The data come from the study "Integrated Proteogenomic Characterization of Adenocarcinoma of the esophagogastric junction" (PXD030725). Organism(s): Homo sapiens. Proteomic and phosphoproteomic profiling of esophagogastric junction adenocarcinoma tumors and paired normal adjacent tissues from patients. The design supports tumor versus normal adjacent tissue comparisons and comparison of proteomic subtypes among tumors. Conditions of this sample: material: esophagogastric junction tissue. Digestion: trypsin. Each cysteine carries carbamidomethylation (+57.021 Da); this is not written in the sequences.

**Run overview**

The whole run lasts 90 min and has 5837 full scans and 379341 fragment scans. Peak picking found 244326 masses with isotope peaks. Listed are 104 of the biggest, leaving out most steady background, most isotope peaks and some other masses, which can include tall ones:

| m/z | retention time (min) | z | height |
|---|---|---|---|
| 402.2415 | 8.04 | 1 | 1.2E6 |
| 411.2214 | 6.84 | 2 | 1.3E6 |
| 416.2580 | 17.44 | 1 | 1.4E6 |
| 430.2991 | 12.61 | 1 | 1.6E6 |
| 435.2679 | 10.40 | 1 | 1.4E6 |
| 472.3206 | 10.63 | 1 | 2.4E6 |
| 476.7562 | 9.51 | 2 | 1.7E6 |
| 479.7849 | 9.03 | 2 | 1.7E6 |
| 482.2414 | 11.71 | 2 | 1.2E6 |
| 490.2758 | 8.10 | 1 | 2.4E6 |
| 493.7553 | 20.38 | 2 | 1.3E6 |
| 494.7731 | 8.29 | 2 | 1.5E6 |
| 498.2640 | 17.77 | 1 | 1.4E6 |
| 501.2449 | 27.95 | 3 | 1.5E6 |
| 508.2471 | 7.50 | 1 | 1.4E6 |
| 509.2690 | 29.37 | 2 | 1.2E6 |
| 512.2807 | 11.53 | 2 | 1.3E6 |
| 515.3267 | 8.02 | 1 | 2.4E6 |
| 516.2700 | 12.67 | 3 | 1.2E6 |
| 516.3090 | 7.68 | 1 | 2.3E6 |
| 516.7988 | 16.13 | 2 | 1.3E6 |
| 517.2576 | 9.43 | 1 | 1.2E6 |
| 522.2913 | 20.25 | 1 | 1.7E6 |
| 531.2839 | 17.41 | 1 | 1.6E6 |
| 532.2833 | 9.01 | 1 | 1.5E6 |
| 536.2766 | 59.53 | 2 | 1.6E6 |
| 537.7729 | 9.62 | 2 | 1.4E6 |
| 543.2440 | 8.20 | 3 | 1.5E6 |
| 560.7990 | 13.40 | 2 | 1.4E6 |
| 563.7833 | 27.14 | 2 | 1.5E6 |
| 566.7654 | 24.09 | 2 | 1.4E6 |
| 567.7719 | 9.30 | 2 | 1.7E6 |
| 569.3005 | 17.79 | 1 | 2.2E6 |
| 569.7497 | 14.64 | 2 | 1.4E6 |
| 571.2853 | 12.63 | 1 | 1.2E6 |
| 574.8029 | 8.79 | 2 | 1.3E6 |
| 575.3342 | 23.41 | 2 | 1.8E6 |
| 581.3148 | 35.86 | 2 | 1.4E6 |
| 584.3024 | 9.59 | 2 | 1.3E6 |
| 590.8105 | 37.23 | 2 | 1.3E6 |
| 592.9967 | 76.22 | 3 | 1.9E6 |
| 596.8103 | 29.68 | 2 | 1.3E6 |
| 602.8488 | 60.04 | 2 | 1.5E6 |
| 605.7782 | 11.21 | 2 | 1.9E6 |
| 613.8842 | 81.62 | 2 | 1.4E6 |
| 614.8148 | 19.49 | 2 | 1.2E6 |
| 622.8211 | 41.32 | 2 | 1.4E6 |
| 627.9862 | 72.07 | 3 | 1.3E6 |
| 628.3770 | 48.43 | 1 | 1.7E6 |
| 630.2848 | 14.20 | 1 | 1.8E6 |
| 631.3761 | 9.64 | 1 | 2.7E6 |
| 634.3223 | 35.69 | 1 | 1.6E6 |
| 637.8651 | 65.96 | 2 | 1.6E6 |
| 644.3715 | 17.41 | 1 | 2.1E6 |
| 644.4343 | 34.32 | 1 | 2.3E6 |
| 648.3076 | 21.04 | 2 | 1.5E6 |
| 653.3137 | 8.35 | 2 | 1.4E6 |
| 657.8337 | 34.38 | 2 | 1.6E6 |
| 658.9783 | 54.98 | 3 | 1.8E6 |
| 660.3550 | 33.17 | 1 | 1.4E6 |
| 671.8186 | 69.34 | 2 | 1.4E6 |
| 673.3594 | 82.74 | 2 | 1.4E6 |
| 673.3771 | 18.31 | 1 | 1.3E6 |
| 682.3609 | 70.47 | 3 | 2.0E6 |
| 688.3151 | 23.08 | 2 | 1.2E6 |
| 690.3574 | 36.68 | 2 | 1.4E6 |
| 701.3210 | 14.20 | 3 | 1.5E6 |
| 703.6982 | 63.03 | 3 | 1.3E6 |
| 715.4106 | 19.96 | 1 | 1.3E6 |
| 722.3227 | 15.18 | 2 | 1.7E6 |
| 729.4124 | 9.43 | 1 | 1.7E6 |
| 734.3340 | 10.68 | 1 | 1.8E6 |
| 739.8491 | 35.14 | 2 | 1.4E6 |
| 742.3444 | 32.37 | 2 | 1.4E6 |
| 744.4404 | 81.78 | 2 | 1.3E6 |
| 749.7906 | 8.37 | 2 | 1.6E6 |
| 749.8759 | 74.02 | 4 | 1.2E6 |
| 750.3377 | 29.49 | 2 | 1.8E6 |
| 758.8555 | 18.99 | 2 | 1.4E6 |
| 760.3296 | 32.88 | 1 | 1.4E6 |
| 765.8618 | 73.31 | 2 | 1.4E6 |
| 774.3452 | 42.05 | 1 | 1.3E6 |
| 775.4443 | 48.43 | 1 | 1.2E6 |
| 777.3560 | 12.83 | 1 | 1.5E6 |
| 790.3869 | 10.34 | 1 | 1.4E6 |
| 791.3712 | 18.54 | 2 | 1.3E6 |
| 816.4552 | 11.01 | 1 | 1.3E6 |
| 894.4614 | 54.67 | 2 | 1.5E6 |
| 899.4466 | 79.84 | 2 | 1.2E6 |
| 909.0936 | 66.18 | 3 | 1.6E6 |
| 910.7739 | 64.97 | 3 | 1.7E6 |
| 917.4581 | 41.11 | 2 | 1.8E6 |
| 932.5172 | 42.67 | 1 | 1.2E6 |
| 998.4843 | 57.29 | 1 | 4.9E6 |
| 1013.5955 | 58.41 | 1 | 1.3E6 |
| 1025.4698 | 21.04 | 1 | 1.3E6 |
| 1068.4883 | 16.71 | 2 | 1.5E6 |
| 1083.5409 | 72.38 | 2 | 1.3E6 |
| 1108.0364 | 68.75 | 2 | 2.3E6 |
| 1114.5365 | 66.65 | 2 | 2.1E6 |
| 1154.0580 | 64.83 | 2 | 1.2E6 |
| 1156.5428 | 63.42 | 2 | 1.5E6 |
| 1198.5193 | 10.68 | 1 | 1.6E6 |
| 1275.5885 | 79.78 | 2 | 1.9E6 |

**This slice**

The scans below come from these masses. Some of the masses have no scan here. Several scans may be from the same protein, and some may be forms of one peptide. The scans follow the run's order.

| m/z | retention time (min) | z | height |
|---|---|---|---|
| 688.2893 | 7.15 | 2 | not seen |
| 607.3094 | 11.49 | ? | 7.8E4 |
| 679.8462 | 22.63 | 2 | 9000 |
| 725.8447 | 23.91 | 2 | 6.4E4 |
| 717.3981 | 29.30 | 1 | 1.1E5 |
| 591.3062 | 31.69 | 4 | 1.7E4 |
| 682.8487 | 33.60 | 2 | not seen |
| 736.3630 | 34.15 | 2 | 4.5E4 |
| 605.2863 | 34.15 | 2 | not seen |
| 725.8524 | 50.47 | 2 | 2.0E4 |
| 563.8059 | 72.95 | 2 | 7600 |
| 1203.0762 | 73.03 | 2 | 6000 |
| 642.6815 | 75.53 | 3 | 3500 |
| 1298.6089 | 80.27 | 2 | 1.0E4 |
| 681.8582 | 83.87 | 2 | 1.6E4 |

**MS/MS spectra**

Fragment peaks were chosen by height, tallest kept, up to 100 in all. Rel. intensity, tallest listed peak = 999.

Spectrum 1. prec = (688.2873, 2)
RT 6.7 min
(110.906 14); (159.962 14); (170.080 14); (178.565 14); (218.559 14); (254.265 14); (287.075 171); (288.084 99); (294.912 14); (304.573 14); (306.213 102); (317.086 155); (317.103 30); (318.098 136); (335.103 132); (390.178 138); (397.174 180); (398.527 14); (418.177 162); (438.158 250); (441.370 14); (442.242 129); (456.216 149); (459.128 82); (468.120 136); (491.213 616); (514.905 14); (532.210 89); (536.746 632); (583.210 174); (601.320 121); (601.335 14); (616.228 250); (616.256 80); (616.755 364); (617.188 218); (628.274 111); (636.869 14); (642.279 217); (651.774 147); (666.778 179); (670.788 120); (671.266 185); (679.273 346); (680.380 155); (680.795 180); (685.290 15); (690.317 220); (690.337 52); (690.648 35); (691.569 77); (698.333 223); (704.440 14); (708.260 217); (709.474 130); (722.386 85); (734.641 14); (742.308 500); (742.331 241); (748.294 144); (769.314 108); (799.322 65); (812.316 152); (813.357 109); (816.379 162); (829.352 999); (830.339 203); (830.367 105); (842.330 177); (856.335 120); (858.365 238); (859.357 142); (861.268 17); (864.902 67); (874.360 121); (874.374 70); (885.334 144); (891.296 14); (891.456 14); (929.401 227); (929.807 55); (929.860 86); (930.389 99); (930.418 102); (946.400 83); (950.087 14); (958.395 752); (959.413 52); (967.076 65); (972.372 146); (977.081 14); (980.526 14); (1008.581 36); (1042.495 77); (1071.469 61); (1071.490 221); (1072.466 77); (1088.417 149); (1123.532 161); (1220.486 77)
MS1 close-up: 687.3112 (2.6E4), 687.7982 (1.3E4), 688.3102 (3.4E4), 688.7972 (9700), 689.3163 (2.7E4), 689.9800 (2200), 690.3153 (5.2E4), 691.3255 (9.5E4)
Fragment annotation: y4 at 491.213, y5 +H at 628.274, y6 +G at 685.290, y7 +G at 742.331, y8 +S at 829.352, y9 +E at 958.395, y10 +L at 1071.490, y11++ +C at 616.256, b4 at 418.177, b8 at 748.294, b10 +HS at 972.372, y8-NH3 at 812.316, b3-H2O at 287.075, b6-H2O at 616.228, a4 at 390.178, p-H2O++ at 679.273
Assignment: GSCLESGGHSNDR
Est. probability: 99%
Source protein: Uncharacterized protein FLJ45252 (Q6ZSR9)

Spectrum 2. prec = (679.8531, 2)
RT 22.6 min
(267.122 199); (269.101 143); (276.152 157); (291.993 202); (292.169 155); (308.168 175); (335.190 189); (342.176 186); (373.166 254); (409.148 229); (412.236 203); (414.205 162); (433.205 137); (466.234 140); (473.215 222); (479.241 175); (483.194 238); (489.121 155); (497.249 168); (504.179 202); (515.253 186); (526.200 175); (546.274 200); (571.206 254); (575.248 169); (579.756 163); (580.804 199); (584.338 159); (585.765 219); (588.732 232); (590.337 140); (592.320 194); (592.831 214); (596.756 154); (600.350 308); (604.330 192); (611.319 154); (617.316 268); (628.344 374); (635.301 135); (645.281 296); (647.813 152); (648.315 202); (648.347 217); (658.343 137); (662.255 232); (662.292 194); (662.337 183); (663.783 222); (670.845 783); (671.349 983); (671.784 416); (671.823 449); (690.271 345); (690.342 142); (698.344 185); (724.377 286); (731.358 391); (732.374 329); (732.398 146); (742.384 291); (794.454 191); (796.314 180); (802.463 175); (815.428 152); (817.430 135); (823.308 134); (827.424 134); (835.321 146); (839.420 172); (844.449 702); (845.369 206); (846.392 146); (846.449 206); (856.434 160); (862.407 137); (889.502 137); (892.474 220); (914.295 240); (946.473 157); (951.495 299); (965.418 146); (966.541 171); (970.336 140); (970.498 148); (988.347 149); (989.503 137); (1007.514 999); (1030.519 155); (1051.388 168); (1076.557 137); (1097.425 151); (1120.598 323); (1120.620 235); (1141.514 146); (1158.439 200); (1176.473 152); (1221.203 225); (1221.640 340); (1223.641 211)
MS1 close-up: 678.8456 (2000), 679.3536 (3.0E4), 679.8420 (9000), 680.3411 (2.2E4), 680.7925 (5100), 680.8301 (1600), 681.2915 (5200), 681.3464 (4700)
Fragment annotation: y2 +EK at 276.152, y5 +NLN at 617.316, y6 +N at 731.358, y7 +I at 844.449, y8 +Y at 1007.514, y9 +I at 1120.598, y10 +T at 1221.640, y10++ at 611.319, b4 at 515.253, b5 +I at 628.344, b6 +N at 742.384, b7 +N at 856.434, y3-NH3 at 373.166, y7-NH3 at 827.424, y8-H2O at 989.503, b4-H2O at 497.249, b6-H2O at 724.377, b7-NH3 at 839.420, b8-H2O at 951.495, a5 at 600.350, p-H2O++ at 670.845, p-NH3++ at 671.349, int. INN at 342.176
Assignment: HTIYINNLNEK
Est. probability: 99%
Source protein: U1 small nuclear ribonucleoprotein A (SNRPA, P09012)

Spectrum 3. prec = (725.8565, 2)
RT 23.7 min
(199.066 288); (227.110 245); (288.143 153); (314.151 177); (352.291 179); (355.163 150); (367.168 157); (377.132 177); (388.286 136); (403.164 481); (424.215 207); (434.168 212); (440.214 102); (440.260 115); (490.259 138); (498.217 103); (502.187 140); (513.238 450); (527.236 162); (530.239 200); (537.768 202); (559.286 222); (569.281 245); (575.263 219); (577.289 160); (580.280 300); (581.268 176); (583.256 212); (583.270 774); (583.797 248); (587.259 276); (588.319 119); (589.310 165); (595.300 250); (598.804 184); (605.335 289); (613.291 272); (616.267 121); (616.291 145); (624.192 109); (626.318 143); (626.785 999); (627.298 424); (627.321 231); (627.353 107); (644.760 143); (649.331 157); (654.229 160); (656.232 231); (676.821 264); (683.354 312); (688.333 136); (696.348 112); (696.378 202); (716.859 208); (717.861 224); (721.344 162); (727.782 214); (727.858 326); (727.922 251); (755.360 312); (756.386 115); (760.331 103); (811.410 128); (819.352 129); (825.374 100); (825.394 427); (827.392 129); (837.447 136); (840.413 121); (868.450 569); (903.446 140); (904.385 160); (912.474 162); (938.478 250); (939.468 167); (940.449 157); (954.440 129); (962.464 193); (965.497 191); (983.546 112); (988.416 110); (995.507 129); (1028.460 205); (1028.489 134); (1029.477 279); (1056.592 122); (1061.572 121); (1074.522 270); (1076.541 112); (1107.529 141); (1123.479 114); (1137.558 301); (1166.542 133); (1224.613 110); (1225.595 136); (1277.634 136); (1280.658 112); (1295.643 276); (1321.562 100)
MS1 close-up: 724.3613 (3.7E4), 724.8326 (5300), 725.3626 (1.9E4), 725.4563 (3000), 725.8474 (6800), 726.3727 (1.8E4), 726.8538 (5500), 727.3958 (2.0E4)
Fragment annotation: y2 +AH at 227.110, y3 +S at 314.151, y6 +GAA at 513.238, y7 +L at 626.318, y8 +E at 755.360, y9 +L at 868.450, y10 +C at 1028.489, y12++ +SH at 626.785, b5 at 583.270, b6 +L at 696.348, b7 +E at 825.394, b8 +L at 938.478, b9 +G at 995.507, b11 +AA at 1137.558, b11++ at 569.281, b12 +S at 1224.613, b13 +A at 1295.643, y4-H2O at 367.168, b13-H2O at 1277.634, p-H2O++ at 716.859, int. CLE at 403.164
Assignment: VVSHCLELGAASAH
Est. probability: 99%
Source protein: 11-beta-hydroxysteroid dehydrogenase 1 (HSD11B1, P28845)

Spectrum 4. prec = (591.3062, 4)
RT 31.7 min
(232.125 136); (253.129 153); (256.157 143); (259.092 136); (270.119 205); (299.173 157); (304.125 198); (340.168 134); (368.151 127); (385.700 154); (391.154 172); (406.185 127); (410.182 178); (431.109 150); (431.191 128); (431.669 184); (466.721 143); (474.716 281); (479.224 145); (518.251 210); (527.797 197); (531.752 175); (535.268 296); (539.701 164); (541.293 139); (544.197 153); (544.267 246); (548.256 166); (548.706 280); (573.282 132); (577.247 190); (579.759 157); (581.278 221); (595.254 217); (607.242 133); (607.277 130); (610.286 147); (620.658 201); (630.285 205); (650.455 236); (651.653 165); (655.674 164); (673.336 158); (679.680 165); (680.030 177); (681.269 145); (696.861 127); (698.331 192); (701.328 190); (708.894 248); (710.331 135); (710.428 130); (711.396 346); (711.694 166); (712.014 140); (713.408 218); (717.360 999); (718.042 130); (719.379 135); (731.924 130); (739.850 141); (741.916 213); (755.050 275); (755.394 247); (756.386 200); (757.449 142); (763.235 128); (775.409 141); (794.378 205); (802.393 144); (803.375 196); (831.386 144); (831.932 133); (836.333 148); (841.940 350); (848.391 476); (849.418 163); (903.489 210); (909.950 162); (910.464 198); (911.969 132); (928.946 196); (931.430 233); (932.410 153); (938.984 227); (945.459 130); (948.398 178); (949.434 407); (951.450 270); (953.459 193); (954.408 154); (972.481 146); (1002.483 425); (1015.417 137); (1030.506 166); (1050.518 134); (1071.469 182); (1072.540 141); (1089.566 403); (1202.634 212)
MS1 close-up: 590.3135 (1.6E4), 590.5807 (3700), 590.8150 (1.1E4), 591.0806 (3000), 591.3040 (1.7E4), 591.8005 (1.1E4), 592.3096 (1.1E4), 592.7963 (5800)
Fragment annotation: y7 at 903.489, y9 +GE at 1089.566, y10 +I at 1202.634, y12++ +TL at 708.894, y14++ +HE at 841.940, y15++ +H at 910.464, y16++ +G at 938.984, y19+++ +DAS at 717.360, y20+++ +L at 755.050, y9-NH3 at 1072.540
Assignment: VLDASGHHETLIGEEQRPVFK
Est. probability: 90%
Source protein: KICSTOR complex protein ITFG2 (ITFG2, Q969R8)

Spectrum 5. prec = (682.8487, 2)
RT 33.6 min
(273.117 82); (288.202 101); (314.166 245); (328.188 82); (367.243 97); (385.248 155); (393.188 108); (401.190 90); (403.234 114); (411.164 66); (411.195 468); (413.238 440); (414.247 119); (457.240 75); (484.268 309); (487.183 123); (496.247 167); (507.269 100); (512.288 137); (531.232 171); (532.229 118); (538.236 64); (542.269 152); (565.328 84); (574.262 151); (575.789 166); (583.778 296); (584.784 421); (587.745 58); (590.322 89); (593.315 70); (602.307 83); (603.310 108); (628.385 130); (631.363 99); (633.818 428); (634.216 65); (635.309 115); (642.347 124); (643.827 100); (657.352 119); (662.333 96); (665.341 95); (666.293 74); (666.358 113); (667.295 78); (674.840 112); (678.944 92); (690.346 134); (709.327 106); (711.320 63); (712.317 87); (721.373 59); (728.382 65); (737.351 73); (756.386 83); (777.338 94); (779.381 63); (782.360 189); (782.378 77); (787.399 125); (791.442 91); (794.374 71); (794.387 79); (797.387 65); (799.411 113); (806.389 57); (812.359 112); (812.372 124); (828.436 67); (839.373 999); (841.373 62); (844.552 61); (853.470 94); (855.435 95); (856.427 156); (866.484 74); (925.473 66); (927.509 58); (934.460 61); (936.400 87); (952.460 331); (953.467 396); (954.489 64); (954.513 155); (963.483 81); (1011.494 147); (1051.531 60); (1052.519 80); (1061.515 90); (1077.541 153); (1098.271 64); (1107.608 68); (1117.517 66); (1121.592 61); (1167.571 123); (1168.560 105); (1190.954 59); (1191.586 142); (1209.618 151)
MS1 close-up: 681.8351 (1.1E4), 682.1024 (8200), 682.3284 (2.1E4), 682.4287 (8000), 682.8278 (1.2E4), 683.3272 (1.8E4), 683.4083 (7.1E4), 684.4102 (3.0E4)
Fragment annotation: y4 at 411.195, y5 +Y at 574.262, y6 +H at 711.320, y7 +A at 782.360, y8 +G at 839.373, y9 +I at 952.460, y10 +V at 1051.531, y11++ +D at 583.778, b3 +VVD at 314.166, b4 +V at 413.238, b8 at 791.442, b9 +Y at 954.513, b12 +PGT at 1209.618, y4-H2O at 393.188, y9-H2O at 934.460, b6-H2O at 565.328, int. DVI at 328.188, y9 iso1 at 953.467
Assignment: VVDVIGAHYPGTH
Est. probability: 99%
Source protein: Galactocerebrosidase (GALC, P54803)

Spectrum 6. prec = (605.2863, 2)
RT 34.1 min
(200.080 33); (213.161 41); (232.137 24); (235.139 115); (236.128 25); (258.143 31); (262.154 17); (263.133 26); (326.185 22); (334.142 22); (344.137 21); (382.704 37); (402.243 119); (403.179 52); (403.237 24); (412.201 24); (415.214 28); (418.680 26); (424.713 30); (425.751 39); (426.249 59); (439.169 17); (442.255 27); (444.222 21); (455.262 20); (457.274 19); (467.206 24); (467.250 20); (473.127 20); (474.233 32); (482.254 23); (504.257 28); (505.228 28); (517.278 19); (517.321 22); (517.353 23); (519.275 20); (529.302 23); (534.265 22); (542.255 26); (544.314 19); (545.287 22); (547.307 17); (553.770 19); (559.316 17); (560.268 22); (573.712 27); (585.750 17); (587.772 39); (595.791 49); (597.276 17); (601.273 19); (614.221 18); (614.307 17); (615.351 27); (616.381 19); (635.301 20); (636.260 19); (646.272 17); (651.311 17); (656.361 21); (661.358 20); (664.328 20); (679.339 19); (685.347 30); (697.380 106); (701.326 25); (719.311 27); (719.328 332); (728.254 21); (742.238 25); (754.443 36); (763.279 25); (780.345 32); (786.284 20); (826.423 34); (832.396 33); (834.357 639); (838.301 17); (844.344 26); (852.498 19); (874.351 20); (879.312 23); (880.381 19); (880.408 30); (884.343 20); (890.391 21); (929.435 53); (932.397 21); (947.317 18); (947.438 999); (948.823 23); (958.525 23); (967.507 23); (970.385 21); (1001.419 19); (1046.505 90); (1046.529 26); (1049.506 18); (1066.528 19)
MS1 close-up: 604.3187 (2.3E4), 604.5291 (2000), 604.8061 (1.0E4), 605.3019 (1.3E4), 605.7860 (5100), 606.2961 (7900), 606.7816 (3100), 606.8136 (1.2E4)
Fragment annotation: y2 +GR at 232.137, y4 +GL at 402.243, y5 +D at 517.278, y7 +DS at 719.328, y8 +D at 834.357, y9 +L at 947.438, y9++ at 474.233, y10 +V at 1046.505, b2 +YV at 263.133, y7-H2O at 701.326, y9-H2O at 929.435, a2 at 235.139, int. VL at 213.161
Assignment: YVLDDSDGLGR
Est. probability: 99%
Source protein: Galactocerebrosidase (GALC, P54803)

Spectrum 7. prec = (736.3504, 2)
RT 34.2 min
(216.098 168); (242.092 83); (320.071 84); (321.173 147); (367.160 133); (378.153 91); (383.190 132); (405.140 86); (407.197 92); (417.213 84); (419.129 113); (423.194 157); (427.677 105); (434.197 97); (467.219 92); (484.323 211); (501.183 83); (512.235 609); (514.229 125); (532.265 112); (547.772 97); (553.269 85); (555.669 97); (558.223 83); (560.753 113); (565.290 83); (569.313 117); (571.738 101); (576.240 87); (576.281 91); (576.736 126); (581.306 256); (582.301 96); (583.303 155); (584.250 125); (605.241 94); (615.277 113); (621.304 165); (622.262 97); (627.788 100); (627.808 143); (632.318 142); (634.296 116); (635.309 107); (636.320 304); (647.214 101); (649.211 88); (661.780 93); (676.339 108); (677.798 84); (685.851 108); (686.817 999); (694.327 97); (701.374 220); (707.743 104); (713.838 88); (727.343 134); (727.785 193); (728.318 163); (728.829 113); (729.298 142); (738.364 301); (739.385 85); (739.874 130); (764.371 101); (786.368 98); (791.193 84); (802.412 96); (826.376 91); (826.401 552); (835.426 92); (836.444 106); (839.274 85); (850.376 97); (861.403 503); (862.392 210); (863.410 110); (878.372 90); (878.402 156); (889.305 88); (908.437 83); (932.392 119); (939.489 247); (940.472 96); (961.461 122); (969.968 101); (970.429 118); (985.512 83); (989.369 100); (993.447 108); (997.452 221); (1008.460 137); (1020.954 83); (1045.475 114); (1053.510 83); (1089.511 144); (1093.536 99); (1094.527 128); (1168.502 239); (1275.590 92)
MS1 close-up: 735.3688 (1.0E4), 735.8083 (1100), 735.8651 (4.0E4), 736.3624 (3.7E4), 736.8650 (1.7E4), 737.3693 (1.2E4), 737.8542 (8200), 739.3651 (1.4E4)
Fragment annotation: y4 at 484.323, y6 +GC at 701.374, y7 +C at 861.403, y9 +EV at 1089.511, y11 +AD at 1275.590, y12++ +P at 686.817, b4 at 383.190, b5 +E at 512.235, p-H2O++ at 727.343
Assignment: VPADEVCGCPLVR
Est. probability: 99%
Source protein: CXXC-type zinc finger protein 1 (CXXC1, Q9P0U4)

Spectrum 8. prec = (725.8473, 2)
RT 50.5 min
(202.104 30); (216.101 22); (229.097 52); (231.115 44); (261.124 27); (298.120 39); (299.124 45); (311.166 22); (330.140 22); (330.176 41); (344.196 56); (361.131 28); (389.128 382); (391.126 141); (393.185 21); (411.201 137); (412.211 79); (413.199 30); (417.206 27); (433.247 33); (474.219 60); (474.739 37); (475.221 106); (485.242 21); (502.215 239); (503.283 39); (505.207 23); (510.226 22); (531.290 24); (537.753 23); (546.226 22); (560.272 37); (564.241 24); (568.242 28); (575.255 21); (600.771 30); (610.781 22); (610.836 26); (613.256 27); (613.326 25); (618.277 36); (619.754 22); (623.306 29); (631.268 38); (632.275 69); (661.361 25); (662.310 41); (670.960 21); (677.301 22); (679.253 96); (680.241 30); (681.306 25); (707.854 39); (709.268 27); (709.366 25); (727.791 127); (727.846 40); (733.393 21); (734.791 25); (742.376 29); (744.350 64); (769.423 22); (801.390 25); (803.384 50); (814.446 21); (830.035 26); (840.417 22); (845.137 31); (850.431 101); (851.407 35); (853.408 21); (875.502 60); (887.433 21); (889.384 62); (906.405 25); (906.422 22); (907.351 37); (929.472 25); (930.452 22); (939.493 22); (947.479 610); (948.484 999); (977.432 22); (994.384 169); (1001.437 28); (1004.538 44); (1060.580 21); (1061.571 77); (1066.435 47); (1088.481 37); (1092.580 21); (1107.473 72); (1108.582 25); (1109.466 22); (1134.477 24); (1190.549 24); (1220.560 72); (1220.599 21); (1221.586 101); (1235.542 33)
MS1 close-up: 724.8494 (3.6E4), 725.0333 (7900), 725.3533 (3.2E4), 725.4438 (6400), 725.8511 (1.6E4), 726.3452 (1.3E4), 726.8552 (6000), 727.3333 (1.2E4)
Fragment annotation: y6 at 679.253, y8 +DI at 907.351, y9 +S at 994.384, y10 +I at 1107.473, y11 +L at 1220.560, y11++ at 610.781, b2 +VM at 231.115, b3 +L at 344.196
Assignment: VMLISDIDGDGCR
Est. probability: 90%
Source protein: KICSTOR complex protein ITFG2 (ITFG2, Q969R8)

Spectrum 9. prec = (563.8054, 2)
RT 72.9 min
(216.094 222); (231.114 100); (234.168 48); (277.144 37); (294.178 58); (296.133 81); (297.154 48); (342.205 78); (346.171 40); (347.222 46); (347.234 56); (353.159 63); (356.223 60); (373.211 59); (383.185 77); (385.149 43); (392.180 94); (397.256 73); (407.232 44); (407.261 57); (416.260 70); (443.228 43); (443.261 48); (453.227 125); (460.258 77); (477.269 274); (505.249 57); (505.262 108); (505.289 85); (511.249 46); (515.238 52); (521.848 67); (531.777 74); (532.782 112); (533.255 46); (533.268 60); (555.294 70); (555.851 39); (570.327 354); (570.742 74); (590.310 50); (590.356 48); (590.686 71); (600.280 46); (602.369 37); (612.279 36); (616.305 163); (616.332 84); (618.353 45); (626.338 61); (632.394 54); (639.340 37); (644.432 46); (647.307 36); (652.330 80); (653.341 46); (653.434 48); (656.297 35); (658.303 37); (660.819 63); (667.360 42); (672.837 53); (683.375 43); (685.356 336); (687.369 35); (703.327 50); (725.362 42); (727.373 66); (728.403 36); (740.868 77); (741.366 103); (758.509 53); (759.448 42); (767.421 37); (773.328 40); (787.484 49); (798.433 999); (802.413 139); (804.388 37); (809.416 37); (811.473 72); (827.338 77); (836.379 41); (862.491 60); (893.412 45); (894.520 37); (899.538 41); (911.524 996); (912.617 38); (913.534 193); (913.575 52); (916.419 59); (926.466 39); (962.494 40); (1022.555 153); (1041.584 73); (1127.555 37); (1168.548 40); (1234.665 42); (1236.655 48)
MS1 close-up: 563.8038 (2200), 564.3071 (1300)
Fragment annotation: y2 +FK at 294.178, y3 +L at 407.261, y4 +Y at 570.327, y5 +D at 685.356, y6 +L at 798.433, y7 +I at 911.524, b2 +SQ at 216.094, y8-NH3 at 1022.555, b6-NH3 at 703.327, b8-H2O at 962.494, p-NH3++ at 555.294, int. LDY at 392.180, int. ILDY at 505.262
Assignment: SQILDYLFK
Est. probability: 99%
Source protein: Galactocerebrosidase (GALC, P54803)

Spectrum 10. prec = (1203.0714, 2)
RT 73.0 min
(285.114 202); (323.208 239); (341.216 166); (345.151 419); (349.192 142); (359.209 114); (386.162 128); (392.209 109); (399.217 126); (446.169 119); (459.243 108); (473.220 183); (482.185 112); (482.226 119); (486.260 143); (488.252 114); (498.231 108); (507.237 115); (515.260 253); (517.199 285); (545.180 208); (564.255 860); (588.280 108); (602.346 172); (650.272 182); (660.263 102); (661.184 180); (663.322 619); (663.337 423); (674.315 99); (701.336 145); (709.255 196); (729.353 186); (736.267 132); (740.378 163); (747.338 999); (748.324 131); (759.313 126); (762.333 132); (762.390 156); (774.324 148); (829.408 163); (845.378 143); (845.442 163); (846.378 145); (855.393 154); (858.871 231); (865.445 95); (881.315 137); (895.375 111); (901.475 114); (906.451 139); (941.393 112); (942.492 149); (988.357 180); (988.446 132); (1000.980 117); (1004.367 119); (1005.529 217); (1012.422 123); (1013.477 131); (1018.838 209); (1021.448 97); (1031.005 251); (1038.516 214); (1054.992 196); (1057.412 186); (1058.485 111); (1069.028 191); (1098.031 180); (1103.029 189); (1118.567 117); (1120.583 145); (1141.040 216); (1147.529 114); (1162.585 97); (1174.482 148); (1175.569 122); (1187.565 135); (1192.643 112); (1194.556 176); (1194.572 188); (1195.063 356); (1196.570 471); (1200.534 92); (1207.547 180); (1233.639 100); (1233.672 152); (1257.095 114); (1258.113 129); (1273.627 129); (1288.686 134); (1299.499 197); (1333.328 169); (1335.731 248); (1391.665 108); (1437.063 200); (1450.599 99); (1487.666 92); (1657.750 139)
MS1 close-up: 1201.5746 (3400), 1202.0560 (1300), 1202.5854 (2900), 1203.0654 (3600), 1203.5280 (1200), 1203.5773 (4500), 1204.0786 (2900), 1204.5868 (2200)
Fragment annotation: y4 at 392.209, y5 +D at 507.237, y6 +G at 564.255, y7 +V at 663.337, y8 +V at 762.390, y11 +NEL at 1118.567, y20++ at 1031.005, b3 +AIC at 345.151, b5 +LG at 515.260, b7 +DV at 729.353, b11 at 1174.482, b9-NH3 at 941.393, p-NH3++ at 1194.572
Assignment: AICLGDVDNDTLNELVVGDTSGK
Est. probability: 90%
Source protein: KICSTOR complex protein ITFG2 (ITFG2, Q969R8)

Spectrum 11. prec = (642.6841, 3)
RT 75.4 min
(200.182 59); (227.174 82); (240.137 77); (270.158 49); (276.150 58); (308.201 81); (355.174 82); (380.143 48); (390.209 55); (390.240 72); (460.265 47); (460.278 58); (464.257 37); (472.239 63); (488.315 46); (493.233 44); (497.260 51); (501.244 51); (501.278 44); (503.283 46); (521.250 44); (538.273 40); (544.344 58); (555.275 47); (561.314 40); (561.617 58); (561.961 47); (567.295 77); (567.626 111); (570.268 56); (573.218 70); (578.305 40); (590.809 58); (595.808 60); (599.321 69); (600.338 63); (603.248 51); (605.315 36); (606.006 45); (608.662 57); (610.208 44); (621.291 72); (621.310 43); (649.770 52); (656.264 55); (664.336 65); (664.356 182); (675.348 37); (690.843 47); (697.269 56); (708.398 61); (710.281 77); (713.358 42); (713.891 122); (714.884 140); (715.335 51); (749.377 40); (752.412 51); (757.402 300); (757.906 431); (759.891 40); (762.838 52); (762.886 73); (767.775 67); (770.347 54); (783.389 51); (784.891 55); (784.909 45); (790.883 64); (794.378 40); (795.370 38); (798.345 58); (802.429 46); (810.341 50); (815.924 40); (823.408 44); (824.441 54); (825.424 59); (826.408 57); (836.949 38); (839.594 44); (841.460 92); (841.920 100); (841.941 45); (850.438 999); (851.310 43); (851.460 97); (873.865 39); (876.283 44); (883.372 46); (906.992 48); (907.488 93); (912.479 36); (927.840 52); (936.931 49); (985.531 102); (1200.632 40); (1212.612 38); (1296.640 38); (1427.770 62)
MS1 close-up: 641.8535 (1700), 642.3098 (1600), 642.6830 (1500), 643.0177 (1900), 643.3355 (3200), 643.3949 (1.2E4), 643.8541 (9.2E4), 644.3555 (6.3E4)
Fragment annotation: y4 at 460.278, y8 at 985.531, y11++ +QVD at 664.356, y12++ +V at 713.891, y13++ +S at 757.402, y14++ +W at 850.438, y14+++ at 567.295, y15++ +L at 906.992, b2 +LL at 227.174, y14-NH3++ at 841.941, int. WSVQ at 501.244, y14+++ iso1 at 567.626, y13++ iso1 at 757.906, y15++ iso1 at 907.488
Assignment: LLWSVQVDHQLFALEK
Est. probability: 90%
Source protein: KICSTOR complex protein ITFG2 (ITFG2, Q969R8)

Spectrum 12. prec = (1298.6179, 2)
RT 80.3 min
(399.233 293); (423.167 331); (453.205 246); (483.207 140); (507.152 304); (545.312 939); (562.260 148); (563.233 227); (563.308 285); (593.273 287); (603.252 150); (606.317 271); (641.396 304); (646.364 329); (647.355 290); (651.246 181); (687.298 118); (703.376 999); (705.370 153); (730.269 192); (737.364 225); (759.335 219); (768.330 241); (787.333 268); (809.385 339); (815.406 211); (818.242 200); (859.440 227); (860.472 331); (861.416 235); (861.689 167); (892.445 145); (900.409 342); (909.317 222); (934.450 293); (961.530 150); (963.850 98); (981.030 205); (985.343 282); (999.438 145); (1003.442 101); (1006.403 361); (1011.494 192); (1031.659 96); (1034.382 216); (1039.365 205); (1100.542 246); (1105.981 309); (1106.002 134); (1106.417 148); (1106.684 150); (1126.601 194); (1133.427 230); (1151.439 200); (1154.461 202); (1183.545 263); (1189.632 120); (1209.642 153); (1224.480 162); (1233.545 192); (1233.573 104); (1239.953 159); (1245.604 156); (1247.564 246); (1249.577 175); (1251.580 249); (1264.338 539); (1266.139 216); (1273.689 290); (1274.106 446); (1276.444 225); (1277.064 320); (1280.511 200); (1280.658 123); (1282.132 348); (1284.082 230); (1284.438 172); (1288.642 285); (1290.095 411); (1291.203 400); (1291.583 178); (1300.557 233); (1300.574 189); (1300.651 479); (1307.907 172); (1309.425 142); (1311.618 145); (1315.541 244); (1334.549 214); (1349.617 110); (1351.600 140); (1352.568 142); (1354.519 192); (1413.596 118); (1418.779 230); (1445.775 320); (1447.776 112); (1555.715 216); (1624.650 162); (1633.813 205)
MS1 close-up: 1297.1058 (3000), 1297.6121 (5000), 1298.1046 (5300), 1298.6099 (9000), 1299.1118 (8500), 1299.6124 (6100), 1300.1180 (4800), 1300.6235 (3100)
Fragment annotation: y5 at 545.312, y6 +T at 646.364, y7 +G at 703.376, y15 at 1445.775, b7 at 909.317, b9 +EI at 1151.439, b14 at 1624.650, b9-H2O at 1133.427, p-NH3++ at 1290.095
Assignment: FYSMGCYEISLGDTIGVGTPGIMK
Est. probability: 90%
Source protein: Hydroxymethylglutaryl-CoA lyase, mitochondrial (HMGCL, P35914)

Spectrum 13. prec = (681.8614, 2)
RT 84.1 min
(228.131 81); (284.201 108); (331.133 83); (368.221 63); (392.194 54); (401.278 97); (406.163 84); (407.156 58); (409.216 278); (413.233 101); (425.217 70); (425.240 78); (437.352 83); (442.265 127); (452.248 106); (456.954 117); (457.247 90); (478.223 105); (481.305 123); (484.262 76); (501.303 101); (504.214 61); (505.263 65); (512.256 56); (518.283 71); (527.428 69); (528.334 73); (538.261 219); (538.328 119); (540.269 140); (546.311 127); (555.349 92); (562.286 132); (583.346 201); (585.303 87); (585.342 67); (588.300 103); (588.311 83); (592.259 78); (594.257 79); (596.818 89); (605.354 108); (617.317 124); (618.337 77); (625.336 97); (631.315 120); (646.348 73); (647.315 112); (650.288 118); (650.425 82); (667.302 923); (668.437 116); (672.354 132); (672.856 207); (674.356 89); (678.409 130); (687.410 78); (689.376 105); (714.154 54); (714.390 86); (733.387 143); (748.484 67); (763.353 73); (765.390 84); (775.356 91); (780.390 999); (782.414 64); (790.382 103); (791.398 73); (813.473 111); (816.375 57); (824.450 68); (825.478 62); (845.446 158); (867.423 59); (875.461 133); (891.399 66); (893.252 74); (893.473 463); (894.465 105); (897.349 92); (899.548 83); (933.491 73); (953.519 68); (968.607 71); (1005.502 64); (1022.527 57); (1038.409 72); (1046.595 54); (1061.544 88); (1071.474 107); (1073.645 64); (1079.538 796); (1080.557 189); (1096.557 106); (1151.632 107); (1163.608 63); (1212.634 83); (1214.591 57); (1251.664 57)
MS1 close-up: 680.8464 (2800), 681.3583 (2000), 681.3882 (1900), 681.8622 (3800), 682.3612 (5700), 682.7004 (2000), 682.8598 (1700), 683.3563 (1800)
Fragment annotation: y3 +FSR at 409.216, y4 +E at 538.261, y5 +E at 667.302, y6 +L at 780.390, y7 +L at 893.473, y8 +E at 1022.527, y9 +G at 1079.538, y9++ at 540.269, y10++ +L at 596.818, y11++ +G at 625.336, b3 +LGL at 284.201, b6 +GEL at 583.346, b8 +LE at 825.478, y3-NH3 at 392.194, y5-NH3 at 650.288, y6-NH3 at 763.353, y7-H2O at 875.461, y8-NH3 at 1005.502, y9-H2O at 1061.544, y10-NH3++ at 588.300, b5-H2O at 452.248, b7-H2O at 678.409, a6 at 555.349, p-H2O++ at 672.856, int. EEF at 406.163
Assignment: LGLGELLEEFSR
Est. probability: 99%
Source protein: Phosphatidylinositol-3,5-bisphosphate 3-phosphatase MTMR14 (MTMR14, Q8NCE2)

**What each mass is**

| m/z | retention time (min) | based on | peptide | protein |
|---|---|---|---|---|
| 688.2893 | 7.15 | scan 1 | GSCLESGGHSNDR | Uncharacterized protein FLJ45252 (Q6ZSR9) |
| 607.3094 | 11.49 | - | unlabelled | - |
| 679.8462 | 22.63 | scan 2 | HTIYINNLNEK | SNRPA |
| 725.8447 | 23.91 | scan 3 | VVSHCLELGAASAH | HSD11B1 |
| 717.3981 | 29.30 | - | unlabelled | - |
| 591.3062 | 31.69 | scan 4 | VLDASGHHETLIGEEQRPVFK | ITFG2 |
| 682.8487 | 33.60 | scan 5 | VVDVIGAHYPGTH | GALC |
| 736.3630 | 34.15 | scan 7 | VPADEVCGCPLVR | CXXC1 |
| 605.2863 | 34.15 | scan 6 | YVLDDSDGLGR | GALC |
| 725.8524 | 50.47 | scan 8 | VMLISDIDGDGCR | ITFG2 |
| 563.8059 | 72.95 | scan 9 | SQILDYLFK | GALC |
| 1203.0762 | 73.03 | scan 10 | AICLGDVDNDTLNELVVGDTSGK | ITFG2 |
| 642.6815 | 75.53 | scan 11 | LLWSVQVDHQLFALEK | ITFG2 |
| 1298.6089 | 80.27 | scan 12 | FYSMGCYEISLGDTIGVGTPGIMK | HMGCL |
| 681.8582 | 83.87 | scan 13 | LGLGELLEEFSR | MTMR14 |

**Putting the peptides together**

- Scans 4, 8, 10 and 11: 4 peptides of KICSTOR complex protein ITFG2 (ITFG2, Q969R8). These scans cover residues 22-44, 100-120, 129-141 and 297-312 of its 447 residues.
- Scans 5, 6 and 9: 3 peptides of Galactocerebrosidase (GALC, P54803). These scans cover residues 43-53, 80-88 and 246-258 of its 685 residues.